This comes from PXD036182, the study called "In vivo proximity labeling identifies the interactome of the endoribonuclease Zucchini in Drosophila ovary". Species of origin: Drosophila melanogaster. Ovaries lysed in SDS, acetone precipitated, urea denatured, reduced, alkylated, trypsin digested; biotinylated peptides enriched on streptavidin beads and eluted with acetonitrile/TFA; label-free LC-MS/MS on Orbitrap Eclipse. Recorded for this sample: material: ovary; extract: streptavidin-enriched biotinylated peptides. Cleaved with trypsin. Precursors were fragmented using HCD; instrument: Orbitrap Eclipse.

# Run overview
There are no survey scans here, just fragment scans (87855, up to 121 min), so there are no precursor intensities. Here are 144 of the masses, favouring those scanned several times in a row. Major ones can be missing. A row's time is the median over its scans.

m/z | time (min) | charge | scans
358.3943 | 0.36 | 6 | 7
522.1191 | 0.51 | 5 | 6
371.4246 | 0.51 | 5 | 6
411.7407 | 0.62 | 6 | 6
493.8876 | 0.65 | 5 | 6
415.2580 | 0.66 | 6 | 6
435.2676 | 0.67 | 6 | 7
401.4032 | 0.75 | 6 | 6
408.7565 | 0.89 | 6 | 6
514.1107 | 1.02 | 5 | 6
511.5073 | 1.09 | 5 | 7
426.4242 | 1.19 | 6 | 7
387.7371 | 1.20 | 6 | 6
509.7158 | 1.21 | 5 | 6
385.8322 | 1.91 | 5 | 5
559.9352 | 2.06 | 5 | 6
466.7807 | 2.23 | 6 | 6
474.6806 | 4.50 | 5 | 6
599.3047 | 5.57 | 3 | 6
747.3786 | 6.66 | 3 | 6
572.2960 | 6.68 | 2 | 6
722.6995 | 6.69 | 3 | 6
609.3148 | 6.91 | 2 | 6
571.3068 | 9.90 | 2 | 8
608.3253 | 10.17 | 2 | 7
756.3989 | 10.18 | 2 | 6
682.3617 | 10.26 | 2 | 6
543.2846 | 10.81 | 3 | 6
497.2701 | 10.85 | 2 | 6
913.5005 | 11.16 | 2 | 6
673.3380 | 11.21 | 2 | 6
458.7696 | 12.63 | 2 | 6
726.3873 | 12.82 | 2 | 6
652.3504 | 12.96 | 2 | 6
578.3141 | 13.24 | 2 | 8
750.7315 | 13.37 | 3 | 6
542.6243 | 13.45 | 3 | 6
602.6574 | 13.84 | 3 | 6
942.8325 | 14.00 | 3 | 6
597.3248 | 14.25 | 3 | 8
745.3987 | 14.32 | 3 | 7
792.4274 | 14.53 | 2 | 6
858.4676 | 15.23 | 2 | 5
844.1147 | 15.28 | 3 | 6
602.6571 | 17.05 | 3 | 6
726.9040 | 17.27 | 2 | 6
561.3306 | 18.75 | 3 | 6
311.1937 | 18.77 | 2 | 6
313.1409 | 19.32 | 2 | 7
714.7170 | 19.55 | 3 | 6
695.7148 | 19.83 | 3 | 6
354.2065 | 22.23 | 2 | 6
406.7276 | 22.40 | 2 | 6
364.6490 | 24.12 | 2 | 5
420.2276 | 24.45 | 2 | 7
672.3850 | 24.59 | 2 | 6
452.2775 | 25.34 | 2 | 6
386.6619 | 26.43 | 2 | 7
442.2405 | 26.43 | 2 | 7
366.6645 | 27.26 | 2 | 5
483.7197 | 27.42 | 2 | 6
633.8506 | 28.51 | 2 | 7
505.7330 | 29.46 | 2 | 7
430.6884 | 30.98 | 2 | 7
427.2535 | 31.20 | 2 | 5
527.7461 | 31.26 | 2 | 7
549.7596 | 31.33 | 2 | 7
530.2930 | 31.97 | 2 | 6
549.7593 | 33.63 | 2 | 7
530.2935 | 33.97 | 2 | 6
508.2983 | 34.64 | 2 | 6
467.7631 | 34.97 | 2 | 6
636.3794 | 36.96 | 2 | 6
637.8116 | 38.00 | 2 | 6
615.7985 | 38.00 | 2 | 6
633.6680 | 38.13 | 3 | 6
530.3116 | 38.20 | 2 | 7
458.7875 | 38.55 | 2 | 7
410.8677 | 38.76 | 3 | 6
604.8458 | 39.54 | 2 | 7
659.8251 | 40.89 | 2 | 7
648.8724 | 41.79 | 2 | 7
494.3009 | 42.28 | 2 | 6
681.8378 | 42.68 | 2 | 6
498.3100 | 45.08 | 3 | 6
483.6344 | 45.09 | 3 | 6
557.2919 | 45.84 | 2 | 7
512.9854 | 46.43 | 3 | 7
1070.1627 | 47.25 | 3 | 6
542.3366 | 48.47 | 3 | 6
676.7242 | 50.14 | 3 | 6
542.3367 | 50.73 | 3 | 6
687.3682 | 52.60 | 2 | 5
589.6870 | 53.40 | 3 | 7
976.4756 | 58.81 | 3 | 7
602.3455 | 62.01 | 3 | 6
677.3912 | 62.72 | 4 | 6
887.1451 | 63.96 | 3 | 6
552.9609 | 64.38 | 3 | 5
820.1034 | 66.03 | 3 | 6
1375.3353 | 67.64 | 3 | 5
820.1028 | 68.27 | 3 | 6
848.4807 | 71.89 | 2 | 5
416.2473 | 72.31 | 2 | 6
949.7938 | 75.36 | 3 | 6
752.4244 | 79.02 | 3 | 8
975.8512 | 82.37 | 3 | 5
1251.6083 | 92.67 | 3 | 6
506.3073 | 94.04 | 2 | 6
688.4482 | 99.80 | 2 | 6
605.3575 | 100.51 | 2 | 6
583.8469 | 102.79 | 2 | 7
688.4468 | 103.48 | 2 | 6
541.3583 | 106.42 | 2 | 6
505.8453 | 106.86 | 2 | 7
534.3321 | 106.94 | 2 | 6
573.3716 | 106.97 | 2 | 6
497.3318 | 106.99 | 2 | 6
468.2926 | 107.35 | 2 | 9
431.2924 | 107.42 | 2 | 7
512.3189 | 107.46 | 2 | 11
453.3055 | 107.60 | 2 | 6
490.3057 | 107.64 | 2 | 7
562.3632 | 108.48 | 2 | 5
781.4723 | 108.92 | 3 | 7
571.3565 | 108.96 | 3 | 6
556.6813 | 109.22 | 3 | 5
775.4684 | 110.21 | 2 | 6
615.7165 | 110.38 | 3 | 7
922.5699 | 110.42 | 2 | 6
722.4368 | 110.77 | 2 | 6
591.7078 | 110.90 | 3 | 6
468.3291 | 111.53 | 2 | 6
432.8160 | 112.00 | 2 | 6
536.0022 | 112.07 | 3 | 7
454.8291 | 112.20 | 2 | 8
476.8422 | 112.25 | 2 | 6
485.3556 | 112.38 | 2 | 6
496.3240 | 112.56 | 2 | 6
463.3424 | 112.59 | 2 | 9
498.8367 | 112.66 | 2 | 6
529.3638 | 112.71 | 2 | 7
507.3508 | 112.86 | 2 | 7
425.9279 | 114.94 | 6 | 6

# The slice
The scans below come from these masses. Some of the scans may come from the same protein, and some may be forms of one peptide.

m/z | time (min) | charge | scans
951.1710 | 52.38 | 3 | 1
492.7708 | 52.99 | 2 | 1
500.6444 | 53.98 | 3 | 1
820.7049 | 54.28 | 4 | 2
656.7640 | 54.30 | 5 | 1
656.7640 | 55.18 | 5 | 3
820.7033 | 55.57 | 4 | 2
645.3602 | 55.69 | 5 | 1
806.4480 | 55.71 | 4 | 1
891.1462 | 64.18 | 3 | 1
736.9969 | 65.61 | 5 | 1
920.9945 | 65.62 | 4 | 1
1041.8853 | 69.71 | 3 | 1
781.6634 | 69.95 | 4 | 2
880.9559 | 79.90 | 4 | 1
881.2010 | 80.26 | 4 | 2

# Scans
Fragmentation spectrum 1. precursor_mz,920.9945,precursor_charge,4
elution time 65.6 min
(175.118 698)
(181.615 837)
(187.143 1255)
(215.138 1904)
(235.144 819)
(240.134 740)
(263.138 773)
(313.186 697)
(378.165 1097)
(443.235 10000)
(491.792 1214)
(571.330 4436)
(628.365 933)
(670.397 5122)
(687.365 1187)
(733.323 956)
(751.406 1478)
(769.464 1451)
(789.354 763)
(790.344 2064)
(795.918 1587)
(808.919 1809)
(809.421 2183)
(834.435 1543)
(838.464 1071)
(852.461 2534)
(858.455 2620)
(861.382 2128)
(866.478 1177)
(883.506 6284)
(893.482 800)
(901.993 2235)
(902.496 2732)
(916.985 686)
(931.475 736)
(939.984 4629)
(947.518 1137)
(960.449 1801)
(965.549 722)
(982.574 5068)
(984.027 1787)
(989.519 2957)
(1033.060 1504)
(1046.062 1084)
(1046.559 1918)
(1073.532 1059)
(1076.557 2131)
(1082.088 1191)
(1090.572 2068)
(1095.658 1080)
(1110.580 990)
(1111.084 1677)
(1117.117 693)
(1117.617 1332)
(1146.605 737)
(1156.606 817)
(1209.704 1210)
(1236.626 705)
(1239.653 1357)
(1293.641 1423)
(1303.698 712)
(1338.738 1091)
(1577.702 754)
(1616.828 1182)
Top hit: LTTNKEFLEKGSLEIVYVDYENIVNVVKPGNR (confidence 0.99)
Source protein: Pyruvate kinase (Pyk, O62619)
Assignments: 175.118 y1, 187.143 a2, 215.138 b2, 235.144 int VY-CO, 263.138 int VY, 313.186 int VNV, 378.165 int YVD, 443.235 y4, 491.792 y9(2+), 571.330 y5, 670.397 y6, 687.365 b6, 751.406 y13(2+), 769.464 y7, 795.918 b14(2+), 808.919 y14(2+), 809.421 y14(2+)+i, 834.435 b7, 852.461 b15(2+), 858.455 y15(2+), 866.478 y8-NH3, 883.506 y8, 893.482 b16-NH3(2+), 901.993 b16(2+), 902.496 b16(2+)+i, 931.475 y16-NH3(2+), 939.984 y16(2+), 947.518 b8, 965.549 y9-NH3, 982.574 y9, 989.519 y17(2+), 1033.060 b18(2+), 1046.062 y18(2+), 1046.559 y18(2+)+i, 1076.557 b9, 1090.572 b19(2+), 1095.658 y10, 1110.580 y19(2+), 1111.084 y19(2+)+i, 1209.704 y11, 1236.626 b21(2+), 1293.641 b22(2+), 1338.738 y12, 1616.828 y14
Another precursor seems to contribute: NYC(cam)YSYRESLLAGIIVAGWDEQR, 3+, precursor 921.78. Ions: 733.323 y5, 790.344 y6, 861.382 y7, 960.449 y8, 1073.532 y9, 1577.702 b13

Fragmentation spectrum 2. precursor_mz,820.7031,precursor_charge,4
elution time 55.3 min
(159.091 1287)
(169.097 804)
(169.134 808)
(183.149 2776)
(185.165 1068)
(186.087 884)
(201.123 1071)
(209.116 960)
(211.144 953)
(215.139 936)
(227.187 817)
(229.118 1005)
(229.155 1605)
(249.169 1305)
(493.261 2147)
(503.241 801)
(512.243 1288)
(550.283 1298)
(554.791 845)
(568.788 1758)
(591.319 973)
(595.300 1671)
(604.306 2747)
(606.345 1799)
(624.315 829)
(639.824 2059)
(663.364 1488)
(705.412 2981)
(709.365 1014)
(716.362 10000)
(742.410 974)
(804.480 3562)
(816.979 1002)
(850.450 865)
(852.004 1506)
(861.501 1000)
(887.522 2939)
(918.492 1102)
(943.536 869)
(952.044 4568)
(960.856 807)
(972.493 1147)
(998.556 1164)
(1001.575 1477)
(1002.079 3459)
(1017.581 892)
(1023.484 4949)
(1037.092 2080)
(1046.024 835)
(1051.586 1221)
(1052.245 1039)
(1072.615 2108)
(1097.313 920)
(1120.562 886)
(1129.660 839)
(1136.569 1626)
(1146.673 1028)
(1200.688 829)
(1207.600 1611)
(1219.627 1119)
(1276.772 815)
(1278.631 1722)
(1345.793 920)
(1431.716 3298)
Top hit: GAGTIDASHAAAIAAVEAATK(cam)AKASAIVVITTSGK (confidence 0.35)
Source protein: Pyruvate kinase (Pyk, O62619), if the peptide is right
Assignments: 186.087 b3, 201.123 int ID-CO, 215.139 int TI, 229.118 int ID, 493.261 y5, 503.241 b12-H2O(2+), 512.243 b12(2+), 568.788 b13(2+), 595.300 b14-H2O(2+), 604.306 b14(2+), 606.345 y6, 639.824 b15(2+), 705.412 y7, 804.480 y8, 852.004 y17(2+), 887.522 y18(2+), 943.536 y19-NH3(2+), 952.044 y19(2+), 960.856 y30(3+), 998.556 y31(3+), 1001.575 y20(2+), 1002.079 y20(2+)+i, 1023.484 b12, 1037.092 y21(2+), 1072.615 y22(2+), 1136.569 b13, 1146.673 y12, 1207.600 b14, 1278.631 b15, 1345.793 y14

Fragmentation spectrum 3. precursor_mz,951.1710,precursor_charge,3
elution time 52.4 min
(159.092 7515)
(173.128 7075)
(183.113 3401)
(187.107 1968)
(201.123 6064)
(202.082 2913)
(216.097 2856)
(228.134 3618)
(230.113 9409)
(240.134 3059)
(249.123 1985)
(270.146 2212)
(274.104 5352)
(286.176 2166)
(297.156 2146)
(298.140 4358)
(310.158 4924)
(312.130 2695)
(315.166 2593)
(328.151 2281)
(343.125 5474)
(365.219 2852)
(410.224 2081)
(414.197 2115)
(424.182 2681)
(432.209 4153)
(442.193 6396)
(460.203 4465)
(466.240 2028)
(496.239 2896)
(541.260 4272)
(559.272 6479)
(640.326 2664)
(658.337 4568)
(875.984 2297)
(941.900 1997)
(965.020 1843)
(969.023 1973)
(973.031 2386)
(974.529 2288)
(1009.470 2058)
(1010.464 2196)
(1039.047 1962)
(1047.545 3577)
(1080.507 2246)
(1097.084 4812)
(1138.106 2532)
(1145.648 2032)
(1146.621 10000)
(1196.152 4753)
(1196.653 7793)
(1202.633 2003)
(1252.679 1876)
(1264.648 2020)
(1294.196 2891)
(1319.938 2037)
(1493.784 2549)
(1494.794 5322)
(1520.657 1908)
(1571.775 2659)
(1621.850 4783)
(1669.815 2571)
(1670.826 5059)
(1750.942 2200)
Top hit: TGDSVVVVTGWKQGSGFTNTIRIVTVE isolated at M+1 (confidence 0.90)
Source protein: Pyruvate kinase (Pyk, O62619)
Assignments: 159.092 imm W, 202.082 int GSG, 274.104 b3, 286.176 int SVV, 343.125 b4-H2O, 432.209 a5, 442.193 b5-H2O, 460.203 b5, 541.260 b6-H2O, 559.272 b6, 640.326 b7-H2O, 658.337 b7, 1039.047 y19-NH3(2+), 1047.545 y19(2+), 1097.084 y20(2+), 1138.106 y21-NH3(2+), 1145.648 y10, 1146.621 y21(2+), 1196.152 y22(2+), 1196.653 y22(2+)+i, 1202.633 b23(2+), 1493.784 y14, 1494.794 y14+i, 1621.850 y15

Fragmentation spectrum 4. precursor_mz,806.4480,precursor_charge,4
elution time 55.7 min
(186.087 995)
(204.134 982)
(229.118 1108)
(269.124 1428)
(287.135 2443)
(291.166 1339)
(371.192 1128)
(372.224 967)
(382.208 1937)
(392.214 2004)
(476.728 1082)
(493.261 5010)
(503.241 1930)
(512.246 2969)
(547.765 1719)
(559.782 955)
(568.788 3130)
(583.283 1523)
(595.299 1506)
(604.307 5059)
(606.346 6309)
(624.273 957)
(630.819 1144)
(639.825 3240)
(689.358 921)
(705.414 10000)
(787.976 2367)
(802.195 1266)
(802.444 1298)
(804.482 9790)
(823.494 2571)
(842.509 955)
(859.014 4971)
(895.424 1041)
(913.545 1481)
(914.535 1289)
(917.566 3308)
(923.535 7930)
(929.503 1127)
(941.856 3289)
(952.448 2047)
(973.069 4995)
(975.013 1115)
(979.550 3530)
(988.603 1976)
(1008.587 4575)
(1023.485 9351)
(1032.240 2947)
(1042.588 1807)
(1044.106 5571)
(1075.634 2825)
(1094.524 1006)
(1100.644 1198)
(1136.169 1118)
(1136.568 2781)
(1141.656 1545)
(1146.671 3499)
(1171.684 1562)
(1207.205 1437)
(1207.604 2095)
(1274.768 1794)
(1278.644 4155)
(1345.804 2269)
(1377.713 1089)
Top hit: GAGTIDASHAAAIAAVEAATKAKASAIVVITTSGK (confidence 0.99)
Source protein: Pyruvate kinase (Pyk, O62619)
Assignments: 186.087 b3, 204.134 y2, 229.118 int ID, 269.124 b4-H2O, 287.135 b4, 291.166 y3, 371.192 int AAVE, 372.224 int AATK, 382.208 b5-H2O, 392.214 y4, 476.728 b11(2+), 493.261 y5, 503.241 b12-H2O(2+), 512.246 b12(2+), 559.782 b13-H2O(2+), 568.788 b13(2+), 595.299 b14-H2O(2+), 604.307 b14(2+), 606.346 y6, 630.819 b15-H2O(2+), 639.825 b15(2+), 689.358 b16(2+), 705.414 y7, 787.976 y16(2+), 802.195 precursor-NH3(4+), 802.444 precursor-NH3(4+)+i, 804.482 y8, 823.494 y17(2+), 859.014 y18(2+), 914.535 y19-H2O(2+), 917.566 y9, 923.535 y19(2+), 941.856 y30(3+), 952.448 b11, 973.069 y20(2+), 975.013 b22(2+), 979.550 y31(3+), 988.603 y10, 1008.587 y21(2+), 1023.485 b12, 1032.240 y33(3+), 1044.106 y22(2+), 1075.634 y11, 1100.644 y23(2+), 1136.169 y24(2+), 1136.568 b13, 1146.671 y12, 1171.684 y25(2+), 1207.205 y26(2+), 1207.604 b14, 1274.768 y13, 1278.644 b15, 1345.804 y14, 1377.713 b16

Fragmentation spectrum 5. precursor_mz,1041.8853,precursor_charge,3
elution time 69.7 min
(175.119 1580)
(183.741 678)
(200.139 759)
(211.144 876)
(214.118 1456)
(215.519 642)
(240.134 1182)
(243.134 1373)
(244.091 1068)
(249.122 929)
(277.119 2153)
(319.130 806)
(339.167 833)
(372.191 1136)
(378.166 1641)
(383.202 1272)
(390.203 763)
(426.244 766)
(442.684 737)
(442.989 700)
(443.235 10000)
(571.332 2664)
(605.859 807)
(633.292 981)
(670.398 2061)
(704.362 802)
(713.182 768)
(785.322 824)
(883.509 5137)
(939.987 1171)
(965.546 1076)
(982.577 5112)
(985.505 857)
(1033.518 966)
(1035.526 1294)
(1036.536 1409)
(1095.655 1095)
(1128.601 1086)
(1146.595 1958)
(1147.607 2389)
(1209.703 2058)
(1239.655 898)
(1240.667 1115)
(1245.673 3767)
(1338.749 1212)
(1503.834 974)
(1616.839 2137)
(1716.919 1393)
Compared with scan 1, this peptide measures about 557.31 Da lighter. Recurring here: that scan's y6, y8, y9, y10, y11, y12, y14 and y16(2+). Shifted by that mass: that scan's b7 to 277.119 (b2 here), b8 to 390.203 (b3 here).
Top hit: EFLEKGSLEIVYVDYENIVNVVKPGNR (confidence 0.99)
Source protein: Pyruvate kinase (Pyk, O62619)
Assignments: 175.119 y1, 214.118 int VN, 243.134 int LE, 244.091 int EN, 249.122 a2, 277.119 b2, 372.191 b3-H2O, 378.166 int YVD, 390.203 b3, 443.235 y4, 571.332 y5, 670.398 y6, 704.362 b6, 883.509 y8, 939.987 y16(2+), 965.546 y9-NH3, 982.577 y9, 1033.518 b9, 1095.655 y10, 1128.601 b10-H2O, 1146.595 b10, 1147.607 b10+i, 1209.703 y11, 1245.673 b11, 1338.749 y12, 1616.839 y14

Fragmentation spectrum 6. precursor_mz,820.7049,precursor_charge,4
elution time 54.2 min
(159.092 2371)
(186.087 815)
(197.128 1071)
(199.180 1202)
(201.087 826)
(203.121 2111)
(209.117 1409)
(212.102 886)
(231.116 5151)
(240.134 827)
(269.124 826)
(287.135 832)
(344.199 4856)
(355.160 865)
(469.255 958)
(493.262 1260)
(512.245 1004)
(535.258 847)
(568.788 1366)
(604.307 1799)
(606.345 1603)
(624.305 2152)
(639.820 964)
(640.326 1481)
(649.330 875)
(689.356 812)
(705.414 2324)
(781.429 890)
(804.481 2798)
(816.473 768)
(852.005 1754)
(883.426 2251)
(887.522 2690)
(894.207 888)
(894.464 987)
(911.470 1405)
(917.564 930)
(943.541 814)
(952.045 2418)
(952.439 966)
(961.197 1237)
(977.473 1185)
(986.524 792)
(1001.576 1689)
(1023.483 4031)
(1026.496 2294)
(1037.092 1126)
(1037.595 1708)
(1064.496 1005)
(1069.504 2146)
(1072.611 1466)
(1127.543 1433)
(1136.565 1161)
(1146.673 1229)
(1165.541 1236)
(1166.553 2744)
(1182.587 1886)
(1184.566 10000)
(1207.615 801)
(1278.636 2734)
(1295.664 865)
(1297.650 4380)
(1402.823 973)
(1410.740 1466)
Relative to scan 4, the neutral mass is about 57.03 Da heavier. Recurring here: that scan's b15(2+), b16(2+), y5, y6, y7, y8, y9 and y12. Shifted by that mass, divided by the ion's charge: that scan's y14 to 1402.823, y17(2+) to 852.005, y18(2+) to 887.522, y19(2+) to 952.045, y20(2+) to 1001.576.
Top hit: GAGTIDASHAAAIAAVEAATKAK(cam)ASAIVVITTSGK (confidence 0.70)
Source protein: Pyruvate kinase (Pyk, O62619), if the peptide is right
Assignments: 186.087 b3, 201.087 int EA, 269.124 b4-H2O, 287.135 b4, 344.199 y7-H2O(2+), 493.262 y5, 512.245 b12(2+), 568.788 b13(2+), 604.307 b14(2+), 606.345 y6, 639.820 b15(2+), 640.326 b15(2+)+i, 689.356 b16(2+), 705.414 y7, 804.481 y8, 852.005 y17(2+), 887.522 y18(2+), 917.564 y9, 943.541 y19-NH3(2+), 952.045 y19(2+), 952.439 b11, 1001.576 y20(2+), 1023.483 b12, 1037.092 y21(2+), 1037.595 y21(2+)+i, 1072.611 y22(2+), 1136.565 b13, 1146.673 y12, 1207.615 b14, 1278.636 b15, 1402.823 y14

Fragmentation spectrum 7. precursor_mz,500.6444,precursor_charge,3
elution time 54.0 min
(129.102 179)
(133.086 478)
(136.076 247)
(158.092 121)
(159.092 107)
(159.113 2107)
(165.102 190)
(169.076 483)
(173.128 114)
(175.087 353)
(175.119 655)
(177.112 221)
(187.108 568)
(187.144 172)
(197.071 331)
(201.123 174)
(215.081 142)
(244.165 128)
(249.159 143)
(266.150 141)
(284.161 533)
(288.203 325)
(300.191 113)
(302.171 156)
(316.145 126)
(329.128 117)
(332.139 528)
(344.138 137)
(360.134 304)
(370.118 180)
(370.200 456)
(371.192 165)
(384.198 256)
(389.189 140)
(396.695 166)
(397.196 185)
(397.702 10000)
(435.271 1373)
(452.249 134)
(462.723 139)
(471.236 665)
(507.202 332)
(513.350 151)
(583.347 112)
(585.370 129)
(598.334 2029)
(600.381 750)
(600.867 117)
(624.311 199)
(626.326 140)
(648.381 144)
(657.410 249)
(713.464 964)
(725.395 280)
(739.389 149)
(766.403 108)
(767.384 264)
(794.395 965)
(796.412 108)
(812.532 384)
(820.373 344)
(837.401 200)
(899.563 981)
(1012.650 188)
Top hit: SVLSTLSVLSIRPK (confidence 0.99)
Source protein: Protein LTV1 homolog (LTV1, Q7KN79)
Assignments: 129.102 y1-H2O, 159.113 a2, 187.108 b2, 244.165 y2, 284.161 int LST-H2O, 300.191 b3, 302.171 int LST, 513.350 y4, 583.347 b6-H2O, 600.381 y5, 600.867 y11(2+), 657.410 y12(2+), 713.464 y6, 812.532 y7, 899.563 y8, 1012.650 y9

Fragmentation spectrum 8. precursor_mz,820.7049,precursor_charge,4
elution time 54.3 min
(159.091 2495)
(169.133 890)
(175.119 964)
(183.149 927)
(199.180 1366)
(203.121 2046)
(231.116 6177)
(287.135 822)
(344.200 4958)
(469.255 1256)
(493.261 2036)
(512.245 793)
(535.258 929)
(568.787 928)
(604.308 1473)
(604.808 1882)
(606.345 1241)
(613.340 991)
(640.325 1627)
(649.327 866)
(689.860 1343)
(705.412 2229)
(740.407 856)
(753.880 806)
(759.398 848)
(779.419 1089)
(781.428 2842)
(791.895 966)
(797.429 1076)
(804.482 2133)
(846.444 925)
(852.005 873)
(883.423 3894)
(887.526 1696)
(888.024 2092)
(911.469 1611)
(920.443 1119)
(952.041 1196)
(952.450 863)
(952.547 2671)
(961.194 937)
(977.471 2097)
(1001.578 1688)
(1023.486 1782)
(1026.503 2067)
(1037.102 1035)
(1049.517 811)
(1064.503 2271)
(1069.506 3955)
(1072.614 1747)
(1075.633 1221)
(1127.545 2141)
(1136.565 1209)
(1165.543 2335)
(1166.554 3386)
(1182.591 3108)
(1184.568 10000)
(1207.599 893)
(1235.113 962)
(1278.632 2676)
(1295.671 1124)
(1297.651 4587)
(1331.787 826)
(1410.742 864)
Top hit: GAGTIDASHAAAIAAVEAATKAK(cam)ASAIVVITTSGK (confidence 0.35)
Source protein: Pyruvate kinase (Pyk, O62619), if the peptide is right
Assignments: 287.135 b4, 493.261 y5, 512.245 b12(2+), 568.787 b13(2+), 604.308 b14(2+), 604.808 b14(2+)+i, 606.345 y6, 705.412 y7, 753.880 b17(2+), 804.482 y8, 852.005 y17(2+), 887.526 y18(2+), 888.024 y18(2+)+i, 952.041 y19(2+), 952.450 b11, 952.547 y19(2+)+i, 1001.578 y20(2+), 1023.486 b12, 1037.102 y21(2+), 1072.614 y22(2+), 1075.633 y11, 1136.565 b13, 1207.599 b14, 1278.632 b15, 1331.787 y13

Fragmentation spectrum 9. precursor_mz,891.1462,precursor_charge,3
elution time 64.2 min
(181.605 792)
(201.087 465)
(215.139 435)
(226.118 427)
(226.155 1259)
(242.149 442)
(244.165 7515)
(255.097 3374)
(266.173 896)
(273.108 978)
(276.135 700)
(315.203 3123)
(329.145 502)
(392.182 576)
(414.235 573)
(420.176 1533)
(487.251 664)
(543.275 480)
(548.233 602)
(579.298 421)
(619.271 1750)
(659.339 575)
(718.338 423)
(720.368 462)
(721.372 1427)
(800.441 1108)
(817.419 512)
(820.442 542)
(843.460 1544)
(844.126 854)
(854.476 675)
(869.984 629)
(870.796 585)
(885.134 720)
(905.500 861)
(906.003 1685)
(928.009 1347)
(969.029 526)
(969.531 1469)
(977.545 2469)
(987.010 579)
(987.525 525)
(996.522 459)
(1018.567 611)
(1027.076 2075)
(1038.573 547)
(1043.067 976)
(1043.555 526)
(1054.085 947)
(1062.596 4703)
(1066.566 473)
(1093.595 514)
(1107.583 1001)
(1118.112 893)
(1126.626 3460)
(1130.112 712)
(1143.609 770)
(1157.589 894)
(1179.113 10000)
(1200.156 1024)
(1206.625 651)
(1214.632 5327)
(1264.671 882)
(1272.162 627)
Top hit: (ac)-TEFQAVVFAAGRGTRLPEVLGDAPK (confidence 0.99)
Source protein: Translation initiation factor eIF2B subunit gamma (eIF2Bgamma, A1ZA22)
Assignments: 226.155 y2-H2O, 244.165 y2, 255.097 b2-H2O, 273.108 b2, 276.135 int FQ, 315.203 y3, 392.182 a3, 420.176 b3, 487.251 y5, 548.233 b4, 619.271 b5, 718.338 b6, 800.441 y23(3+), 843.460 y24(3+), 854.476 y17(2+), 885.134 precursor-H2O(3+), 928.009 y18(2+), 969.029 y19-NH3(2+), 977.545 y19(2+), 987.010 b18(2+), 1018.567 y20-NH3(2+), 1027.076 y20(2+), 1038.573 y10, 1054.085 y21-NH3(2+), 1062.596 y21(2+), 1118.112 y22-NH3(2+), 1126.626 y22(2+), 1179.113 b22(2+), 1200.156 y23(2+), 1214.632 b23(2+), 1264.671 y24(2+)

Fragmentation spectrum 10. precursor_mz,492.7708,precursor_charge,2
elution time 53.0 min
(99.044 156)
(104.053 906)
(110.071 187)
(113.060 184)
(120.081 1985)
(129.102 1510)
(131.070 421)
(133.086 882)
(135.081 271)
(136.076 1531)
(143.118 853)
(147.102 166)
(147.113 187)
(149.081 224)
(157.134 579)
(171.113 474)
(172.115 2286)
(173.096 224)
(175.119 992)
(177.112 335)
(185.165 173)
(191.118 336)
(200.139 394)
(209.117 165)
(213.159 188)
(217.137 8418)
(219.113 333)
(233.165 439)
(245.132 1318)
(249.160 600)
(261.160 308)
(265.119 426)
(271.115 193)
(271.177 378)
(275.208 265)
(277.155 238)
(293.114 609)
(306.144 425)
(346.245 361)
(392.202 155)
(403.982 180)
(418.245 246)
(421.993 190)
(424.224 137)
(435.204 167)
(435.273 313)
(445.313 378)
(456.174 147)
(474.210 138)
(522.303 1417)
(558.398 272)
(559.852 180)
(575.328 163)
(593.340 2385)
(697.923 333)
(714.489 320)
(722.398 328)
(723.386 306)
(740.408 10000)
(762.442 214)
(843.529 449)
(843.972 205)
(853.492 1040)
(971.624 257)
Top hit: MIFASFIR (confidence 0.99)
Source protein: Pyruvate kinase (Pyk, O62619)
Assignments: 104.053 imm M, 120.081 imm F, 175.119 y1, 191.118 int FA-CO, 217.137 a2, 219.113 int FA, 233.165 int IF-CO, 245.132 b2, 261.160 int IF, 271.177 y2-NH3, 306.144 int FAS, 392.202 b3, 418.245 y3-NH3, 435.273 y3, 522.303 y4, 575.328 y5-H2O, 593.340 y5, 722.398 y6-H2O, 723.386 y6-NH3, 740.408 y6, 853.492 y7

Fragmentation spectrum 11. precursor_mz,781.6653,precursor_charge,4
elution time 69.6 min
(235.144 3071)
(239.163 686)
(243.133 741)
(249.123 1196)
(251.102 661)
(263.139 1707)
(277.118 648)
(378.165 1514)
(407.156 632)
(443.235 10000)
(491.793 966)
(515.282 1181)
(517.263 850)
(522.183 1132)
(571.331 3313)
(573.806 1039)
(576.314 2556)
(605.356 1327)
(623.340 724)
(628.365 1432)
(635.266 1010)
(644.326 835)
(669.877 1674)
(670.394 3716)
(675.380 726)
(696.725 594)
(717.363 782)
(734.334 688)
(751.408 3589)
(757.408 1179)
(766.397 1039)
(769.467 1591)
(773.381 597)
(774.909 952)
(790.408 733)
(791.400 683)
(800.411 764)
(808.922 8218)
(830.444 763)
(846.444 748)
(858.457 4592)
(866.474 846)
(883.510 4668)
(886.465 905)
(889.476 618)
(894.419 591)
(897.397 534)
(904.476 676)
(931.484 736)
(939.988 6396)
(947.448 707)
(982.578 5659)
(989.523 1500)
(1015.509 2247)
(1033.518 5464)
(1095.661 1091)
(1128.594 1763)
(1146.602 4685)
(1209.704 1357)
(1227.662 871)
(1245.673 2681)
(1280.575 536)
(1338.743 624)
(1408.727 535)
The same neutral mass as scan 5, at another charge and at about the same time. Shared peaks include scan 5's y5, y6, y8, y9, y10, y11, y12 and y16(2+).
Top hit: EFLEKGSLEIVYVDYENIVNVVKPGNR (confidence 0.99)
Source protein: Pyruvate kinase (Pyk, O62619)
Assignments: 235.144 int VY-CO, 243.133 int LE, 249.123 a2, 263.139 int VY, 277.118 b2, 378.165 int YVD, 407.156 int YEN, 443.235 y4, 491.793 y9(2+), 517.263 b9(2+), 522.183 int DYEN, 571.331 y5, 573.806 b10(2+), 605.356 y11(2+), 623.340 b11(2+), 669.877 y12(2+), 670.394 y6, 751.408 y13(2+), 769.467 y7, 773.381 b7-H2O, 791.400 b7, 800.411 y14-NH3(2+), 808.922 y14(2+), 858.457 y15(2+), 883.510 y8, 886.465 b8-H2O, 904.476 b8, 939.988 y16(2+), 982.578 y9, 989.523 y17(2+), 1015.509 b9-H2O, 1033.518 b9, 1095.661 y10, 1128.594 b10-H2O, 1146.602 b10, 1209.704 y11, 1227.662 b11-H2O, 1245.673 b11, 1338.743 y12, 1408.727 b12

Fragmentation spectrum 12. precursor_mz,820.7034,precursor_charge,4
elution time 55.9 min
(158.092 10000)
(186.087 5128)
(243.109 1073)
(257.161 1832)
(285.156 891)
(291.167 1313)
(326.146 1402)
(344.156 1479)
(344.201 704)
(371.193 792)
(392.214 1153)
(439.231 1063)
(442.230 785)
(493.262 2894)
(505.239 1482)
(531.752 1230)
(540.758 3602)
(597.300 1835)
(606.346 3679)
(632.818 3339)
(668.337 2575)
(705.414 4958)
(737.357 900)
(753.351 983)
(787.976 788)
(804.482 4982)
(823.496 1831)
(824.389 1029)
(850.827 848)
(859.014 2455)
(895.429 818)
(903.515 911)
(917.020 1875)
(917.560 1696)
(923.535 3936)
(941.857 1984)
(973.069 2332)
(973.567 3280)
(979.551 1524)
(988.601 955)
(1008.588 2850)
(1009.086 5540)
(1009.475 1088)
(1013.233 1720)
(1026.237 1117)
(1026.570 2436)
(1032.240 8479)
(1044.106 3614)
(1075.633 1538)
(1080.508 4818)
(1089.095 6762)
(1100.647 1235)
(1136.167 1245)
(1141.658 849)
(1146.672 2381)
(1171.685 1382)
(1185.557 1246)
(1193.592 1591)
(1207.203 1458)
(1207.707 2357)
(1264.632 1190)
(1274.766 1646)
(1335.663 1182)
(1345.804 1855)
Top hit: (cam)-GAGTIDASHAAAIAAVEAATKAKASAIVVITTSGK (confidence 0.25)
Source protein: Pyruvate kinase (Pyk, O62619), if the peptide is right
Assignments: 158.092 a2, 186.087 b2, 243.109 b3, 291.167 y3, 326.146 b4-H2O, 344.156 b4, 371.193 int AAVE, 392.214 y4, 439.231 b5-H2O, 493.262 y5, 505.239 b11(2+), 531.752 b12-H2O(2+), 540.758 b12(2+), 597.300 b13(2+), 606.346 y6, 632.818 b14(2+), 668.337 b15(2+), 705.414 y7, 787.976 y16(2+), 804.482 y8, 823.496 y17(2+), 850.827 y27(3+), 859.014 y18(2+), 903.515 y29(3+), 917.560 y9, 923.535 y19(2+), 941.857 y30(3+), 973.069 y20(2+), 973.567 y20(2+)+i, 979.551 y31(3+), 988.601 y10, 1008.588 y21(2+), 1009.086 y21(2+)+i, 1009.475 b11, 1013.233 y32(3+), 1032.240 y33(3+), 1044.106 y22(2+), 1075.633 y11, 1080.508 b12, 1100.647 y23(2+), 1136.167 y24(2+), 1146.672 y12, 1171.685 y25(2+), 1193.592 b13, 1207.203 y26(2+), 1207.707 y26(2+)+i, 1264.632 b14, 1274.766 y13, 1335.663 b15, 1345.804 y14

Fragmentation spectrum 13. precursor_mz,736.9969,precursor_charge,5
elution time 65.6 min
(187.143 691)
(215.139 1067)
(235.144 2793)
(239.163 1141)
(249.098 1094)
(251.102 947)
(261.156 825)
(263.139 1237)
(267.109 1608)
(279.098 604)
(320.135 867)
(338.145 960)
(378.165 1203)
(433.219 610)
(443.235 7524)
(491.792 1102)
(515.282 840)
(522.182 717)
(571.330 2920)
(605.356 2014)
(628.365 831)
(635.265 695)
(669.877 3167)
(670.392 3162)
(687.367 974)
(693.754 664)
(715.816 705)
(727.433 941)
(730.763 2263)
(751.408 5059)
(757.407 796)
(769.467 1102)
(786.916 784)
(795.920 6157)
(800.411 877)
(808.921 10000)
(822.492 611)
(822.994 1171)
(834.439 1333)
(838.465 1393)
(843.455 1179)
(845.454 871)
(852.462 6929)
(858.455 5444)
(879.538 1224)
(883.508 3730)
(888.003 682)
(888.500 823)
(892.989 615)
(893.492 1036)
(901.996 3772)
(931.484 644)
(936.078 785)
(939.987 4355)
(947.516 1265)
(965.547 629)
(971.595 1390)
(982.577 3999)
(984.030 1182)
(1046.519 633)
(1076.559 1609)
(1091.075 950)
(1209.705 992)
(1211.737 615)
The same neutral mass as scan 1, at another charge and at about the same time. Shared peaks include scan 1's y8, y9, y9(2+), y11, y13(2+), y14(2+), y15(2+) and y16(2+).
Top hit: LTTNKEFLEKGSLEIVYVDYENIVNVVKPGNR (confidence 0.99)
Source protein: Pyruvate kinase (Pyk, O62619)
Assignments: 187.143 a2, 215.139 b2, 235.144 int VY-CO, 251.102 int DY-CO, 263.139 int VY, 279.098 int DY, 378.165 int YVD, 443.235 y4, 491.792 y9(2+), 522.182 int DYEN, 571.330 y5, 605.356 y11(2+), 669.877 y12(2+), 670.392 y6, 687.367 b6, 751.408 y13(2+), 769.467 y7, 786.916 b14-H2O(2+), 795.920 b14(2+), 800.411 y14-NH3(2+), 808.921 y14(2+), 834.439 b7, 843.455 b15-H2O(2+), 852.462 b15(2+), 858.455 y15(2+), 883.508 y8, 892.989 b16-H2O(2+), 893.492 b16-H2O(2+)+i, 901.996 b16(2+), 939.987 y16(2+), 947.516 b8, 965.547 y9-NH3, 982.577 y9, 1076.559 b9, 1209.705 y11

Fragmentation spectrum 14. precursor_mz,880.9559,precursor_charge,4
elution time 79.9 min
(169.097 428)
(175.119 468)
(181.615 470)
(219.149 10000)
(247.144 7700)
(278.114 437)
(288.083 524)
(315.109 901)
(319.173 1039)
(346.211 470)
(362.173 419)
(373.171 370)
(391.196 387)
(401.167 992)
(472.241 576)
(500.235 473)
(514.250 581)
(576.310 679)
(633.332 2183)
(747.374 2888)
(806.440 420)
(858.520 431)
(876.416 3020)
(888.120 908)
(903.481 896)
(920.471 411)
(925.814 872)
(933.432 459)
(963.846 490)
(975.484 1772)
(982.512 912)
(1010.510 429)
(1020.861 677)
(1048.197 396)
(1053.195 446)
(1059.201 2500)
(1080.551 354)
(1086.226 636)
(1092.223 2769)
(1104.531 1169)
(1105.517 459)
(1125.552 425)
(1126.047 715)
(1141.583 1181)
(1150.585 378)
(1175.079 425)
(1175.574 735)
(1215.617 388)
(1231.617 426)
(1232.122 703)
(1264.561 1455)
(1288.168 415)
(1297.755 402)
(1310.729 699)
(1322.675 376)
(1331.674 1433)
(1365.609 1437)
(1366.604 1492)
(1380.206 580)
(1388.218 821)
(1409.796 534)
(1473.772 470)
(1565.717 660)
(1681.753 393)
Top hit: VFVDDGLISLIVREVGKDSLTC(cam)EVENGGSLGSR (confidence 0.99)
Source protein: Pyruvate kinase (Pyk, O62619)
Assignments: 175.119 y1, 219.149 a2, 247.144 b2, 288.083 int DDG, 319.173 y3, 346.211 b3, 362.173 int FVD, 401.167 int DDGL, 576.310 y6, 633.332 y7, 747.374 y8, 876.416 y9, 888.120 y25(3+), 925.814 y26(3+), 933.432 y18(2+), 975.484 y10, 982.512 b27(3+), 1020.861 y29(3+), 1059.201 y30(3+), 1092.223 y31(3+), 1104.531 y11, 1125.552 y21(2+), 1126.047 y21(2+)+i, 1175.079 y22(2+), 1175.574 y22(2+)+i, 1231.617 y23(2+), 1232.122 y23(2+)+i, 1264.561 y12, 1288.168 y24(2+), 1322.675 y25-H2O(2+), 1331.674 y25(2+), 1365.609 y13, 1366.604 y13+i, 1388.218 y26(2+), 1565.717 y15

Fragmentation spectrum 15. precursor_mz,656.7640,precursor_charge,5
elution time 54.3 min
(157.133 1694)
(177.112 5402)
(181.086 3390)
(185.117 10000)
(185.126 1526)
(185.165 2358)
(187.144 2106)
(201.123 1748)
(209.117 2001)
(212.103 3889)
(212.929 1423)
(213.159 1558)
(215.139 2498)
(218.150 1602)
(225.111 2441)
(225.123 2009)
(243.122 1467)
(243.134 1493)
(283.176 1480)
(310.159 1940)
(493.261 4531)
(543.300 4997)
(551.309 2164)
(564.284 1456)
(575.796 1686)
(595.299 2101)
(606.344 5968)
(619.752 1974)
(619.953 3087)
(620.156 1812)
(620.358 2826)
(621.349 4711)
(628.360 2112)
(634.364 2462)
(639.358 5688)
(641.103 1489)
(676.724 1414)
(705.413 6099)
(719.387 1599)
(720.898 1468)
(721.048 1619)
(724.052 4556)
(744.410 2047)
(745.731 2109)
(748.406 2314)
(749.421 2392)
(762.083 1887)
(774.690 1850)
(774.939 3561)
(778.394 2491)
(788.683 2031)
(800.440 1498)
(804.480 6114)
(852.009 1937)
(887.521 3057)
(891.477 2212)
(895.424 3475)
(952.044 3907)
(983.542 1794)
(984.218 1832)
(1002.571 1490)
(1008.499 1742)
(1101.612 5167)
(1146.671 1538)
Top hit: GAGTIDASHAAAIAAVEAATKAK(cam)ASAIVVITTSGK (confidence 0.20); alternatively GAGTIDASHAAAIAAVEAATK(cam)AKASAIVVITTSGK (confidence 0.20)
These differ only in where the modification sits.
Source protein: Pyruvate kinase (Pyk, O62619), if the peptide is right
Assignments for the leading candidate: 493.261 y5, 595.299 b14-H2O(2+), 606.344 y6, 705.413 y7, 804.480 y8, 852.009 y17(2+), 887.521 y18(2+), 952.044 y19(2+), 1146.671 y12

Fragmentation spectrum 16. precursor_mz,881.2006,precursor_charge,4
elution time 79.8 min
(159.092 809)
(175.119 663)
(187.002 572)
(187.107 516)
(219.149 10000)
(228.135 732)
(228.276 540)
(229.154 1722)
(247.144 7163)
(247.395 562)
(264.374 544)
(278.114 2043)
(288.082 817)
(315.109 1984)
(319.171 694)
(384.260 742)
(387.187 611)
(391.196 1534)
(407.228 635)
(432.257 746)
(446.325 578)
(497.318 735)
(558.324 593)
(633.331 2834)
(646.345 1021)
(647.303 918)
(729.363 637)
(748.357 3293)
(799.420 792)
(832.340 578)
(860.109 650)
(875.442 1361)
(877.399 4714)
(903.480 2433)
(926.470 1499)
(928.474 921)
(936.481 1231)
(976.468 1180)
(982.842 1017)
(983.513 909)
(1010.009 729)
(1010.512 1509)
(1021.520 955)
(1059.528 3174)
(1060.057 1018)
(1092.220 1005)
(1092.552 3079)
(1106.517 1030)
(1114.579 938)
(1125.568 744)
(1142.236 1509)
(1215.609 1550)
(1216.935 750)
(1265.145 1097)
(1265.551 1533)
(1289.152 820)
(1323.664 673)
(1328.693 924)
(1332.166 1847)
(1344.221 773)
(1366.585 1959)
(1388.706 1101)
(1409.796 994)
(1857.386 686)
Compared with scan 14, this peptide measures about 0.98 Da heavier. The peaks in common include that scan's b2, y1, y3 and y7. Shifted by that mass: that scan's y8 to 748.357, y9 to 877.399, y10 to 976.468, y12 to 1265.551, y13 to 1366.585.
Top hit: VFVDDGLISLIVREVGKDSLTC(cam)EVEN(deam)GGSLGSR (confidence 0.90)
Source protein: Pyruvate kinase (Pyk, O62619)
Assignments: 175.119 y1, 219.149 a2, 247.144 b2, 288.082 int DDG, 319.171 y3, 432.257 y4, 633.331 y7, 748.357 y8, 877.399 y9, 928.474 b9-H2O, 976.468 y10, 1059.528 y30(3+), 1092.552 y31(3+), 1265.145 b23-NH3(2+), 1265.551 y12, 1323.664 y25-NH3(2+), 1332.166 y25(2+), 1366.585 y13, 1388.706 y26(2+)

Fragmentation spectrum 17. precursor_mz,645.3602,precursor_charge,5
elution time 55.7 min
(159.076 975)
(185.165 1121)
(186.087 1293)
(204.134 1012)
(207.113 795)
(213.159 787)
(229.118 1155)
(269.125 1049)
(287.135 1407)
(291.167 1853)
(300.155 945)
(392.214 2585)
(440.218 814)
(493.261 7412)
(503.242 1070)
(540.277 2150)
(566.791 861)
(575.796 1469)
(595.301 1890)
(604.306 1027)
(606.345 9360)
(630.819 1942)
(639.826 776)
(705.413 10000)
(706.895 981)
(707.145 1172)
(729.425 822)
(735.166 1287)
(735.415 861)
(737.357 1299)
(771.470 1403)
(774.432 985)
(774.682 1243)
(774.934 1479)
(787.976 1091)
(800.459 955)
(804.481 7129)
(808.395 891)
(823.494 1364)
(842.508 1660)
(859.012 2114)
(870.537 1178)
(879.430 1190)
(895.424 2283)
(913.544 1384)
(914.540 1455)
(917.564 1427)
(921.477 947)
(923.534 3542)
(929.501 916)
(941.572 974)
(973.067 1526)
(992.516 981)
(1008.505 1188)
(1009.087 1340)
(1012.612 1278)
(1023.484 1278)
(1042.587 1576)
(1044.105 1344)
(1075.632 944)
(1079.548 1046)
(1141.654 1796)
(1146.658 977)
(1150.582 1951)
The same neutral mass as scan 4, in a different charge state and at about the same time. The peaks in common include that scan's y9, y11, y16(2+), y17(2+), y18(2+), y19(2+), y20(2+) and y22(2+).
Top hit: GAGTIDASHAAAIAAVEAATKAKASAIVVITTSGK (confidence 0.99)
Source protein: Pyruvate kinase (Pyk, O62619)
Assignments: 159.076 int GT, 185.165 int IV-CO, 186.087 b3, 204.134 y2, 213.159 int IV, 229.118 int ID, 269.125 b4-H2O, 287.135 b4, 291.167 y3, 300.155 int IDA, 392.214 y4, 493.261 y5, 503.242 b12-H2O(2+), 595.301 b14-H2O(2+), 604.306 b14(2+), 606.345 y6, 630.819 b15-H2O(2+), 639.826 b15(2+), 705.413 y7, 787.976 y16(2+), 804.481 y8, 823.494 y17(2+), 859.012 y18(2+), 917.564 y9, 923.534 y19(2+), 973.067 y20(2+), 1023.484 b12, 1044.105 y22(2+), 1075.632 y11

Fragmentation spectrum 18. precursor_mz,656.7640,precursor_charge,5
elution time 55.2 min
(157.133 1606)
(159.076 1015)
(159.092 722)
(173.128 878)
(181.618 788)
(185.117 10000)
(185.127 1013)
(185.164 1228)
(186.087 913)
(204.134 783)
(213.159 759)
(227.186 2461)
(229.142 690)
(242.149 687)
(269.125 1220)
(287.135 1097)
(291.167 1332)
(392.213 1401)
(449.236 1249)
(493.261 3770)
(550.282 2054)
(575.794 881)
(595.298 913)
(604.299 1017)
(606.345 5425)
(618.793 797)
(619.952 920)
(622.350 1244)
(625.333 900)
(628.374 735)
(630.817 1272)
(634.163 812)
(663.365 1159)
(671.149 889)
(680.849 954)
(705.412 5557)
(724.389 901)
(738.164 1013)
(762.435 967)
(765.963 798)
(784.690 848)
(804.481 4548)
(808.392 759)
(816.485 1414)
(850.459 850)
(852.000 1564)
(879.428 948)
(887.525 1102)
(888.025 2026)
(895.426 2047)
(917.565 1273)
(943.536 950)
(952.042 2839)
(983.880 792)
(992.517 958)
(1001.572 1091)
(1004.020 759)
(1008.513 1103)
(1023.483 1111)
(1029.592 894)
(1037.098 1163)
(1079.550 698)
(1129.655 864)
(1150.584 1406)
Top hit: GAGTIDASHAAAIAAVEAATKAK(cam)ASAIVVITTSGK (confidence 0.35); alternatively GAGTIDASHAAAIAAVEAATK(cam)AKASAIVVITTSGK (confidence 0.35)
These differ only in where the modification sits.
Source protein: Pyruvate kinase (Pyk, O62619), if the peptide is right
Assignments for the leading candidate: 157.133 int AI-CO, 159.076 int GT, 185.127 int AI, 185.164 int IV-CO, 186.087 b3, 204.134 y2, 213.159 int IV, 242.149 int AAV, 269.125 b4-H2O, 287.135 b4, 291.167 y3, 392.213 y4, 493.261 y5, 595.298 b14-H2O(2+), 604.299 b14(2+), 606.345 y6, 630.817 b15-H2O(2+), 705.412 y7, 765.963 y15(2+), 804.481 y8, 816.485 y16(2+), 852.000 y17(2+), 887.525 y18(2+), 888.025 y18(2+)+i, 917.565 y9, 943.536 y19-NH3(2+), 952.042 y19(2+), 1001.572 y20(2+), 1023.483 b12, 1037.098 y21(2+)

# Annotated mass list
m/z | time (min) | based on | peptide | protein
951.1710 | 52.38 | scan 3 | TGDSVVVVTGWKQGSGFTNTIRIVTVE isolated at M+1 | Pyk
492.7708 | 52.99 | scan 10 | MIFASFIR | Pyk
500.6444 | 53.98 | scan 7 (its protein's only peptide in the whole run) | SVLSTLSVLSIRPK | LTV1 (rests on one peptide)
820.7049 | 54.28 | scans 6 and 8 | GAGTIDASHAAAIAAVEAATKAK(cam)ASAIVVITTSGK (uncertain) | Pyk, if the peptide is right
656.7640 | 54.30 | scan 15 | GAGTIDASHAAAIAAVEAATKAK(cam)ASAIVVITTSGK (only a guess) | Pyk, if the peptide is right
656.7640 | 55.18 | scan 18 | GAGTIDASHAAAIAAVEAATKAK(cam)ASAIVVITTSGK (only a guess) | Pyk, if the peptide is right
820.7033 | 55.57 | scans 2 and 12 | GAGTIDASHAAAIAAVEAATK(cam)AKASAIVVITTSGK (only a guess) | Pyk, if the peptide is right
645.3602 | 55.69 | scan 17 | GAGTIDASHAAAIAAVEAATKAKASAIVVITTSGK | Pyk
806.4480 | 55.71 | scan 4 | GAGTIDASHAAAIAAVEAATKAKASAIVVITTSGK | Pyk
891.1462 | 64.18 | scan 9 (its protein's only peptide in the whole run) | (ac)-TEFQAVVFAAGRGTRLPEVLGDAPK | eIF2Bgamma (rests on one peptide)
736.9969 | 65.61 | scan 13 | LTTNKEFLEKGSLEIVYVDYENIVNVVKPGNR | Pyk
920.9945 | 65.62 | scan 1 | LTTNKEFLEKGSLEIVYVDYENIVNVVKPGNR | Pyk
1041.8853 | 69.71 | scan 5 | EFLEKGSLEIVYVDYENIVNVVKPGNR | Pyk
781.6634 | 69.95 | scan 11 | EFLEKGSLEIVYVDYENIVNVVKPGNR | Pyk
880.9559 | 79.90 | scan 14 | VFVDDGLISLIVREVGKDSLTC(cam)EVENGGSLGSR | Pyk
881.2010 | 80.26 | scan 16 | VFVDDGLISLIVREVGKDSLTC(cam)EVEN(deam)GGSLGSR | Pyk

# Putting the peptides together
- Scans 1, 3, 4, 5, 10, 11, 13, 14, 16 and 17: 6 peptides of Pyruvate kinase (Pyk, O62619). These scans cover residues 145-209, 242-249, 404-438 and 507-533 of its 533 residues. Scans 2, 6, 8, 12, 15 and 18 may belong here too.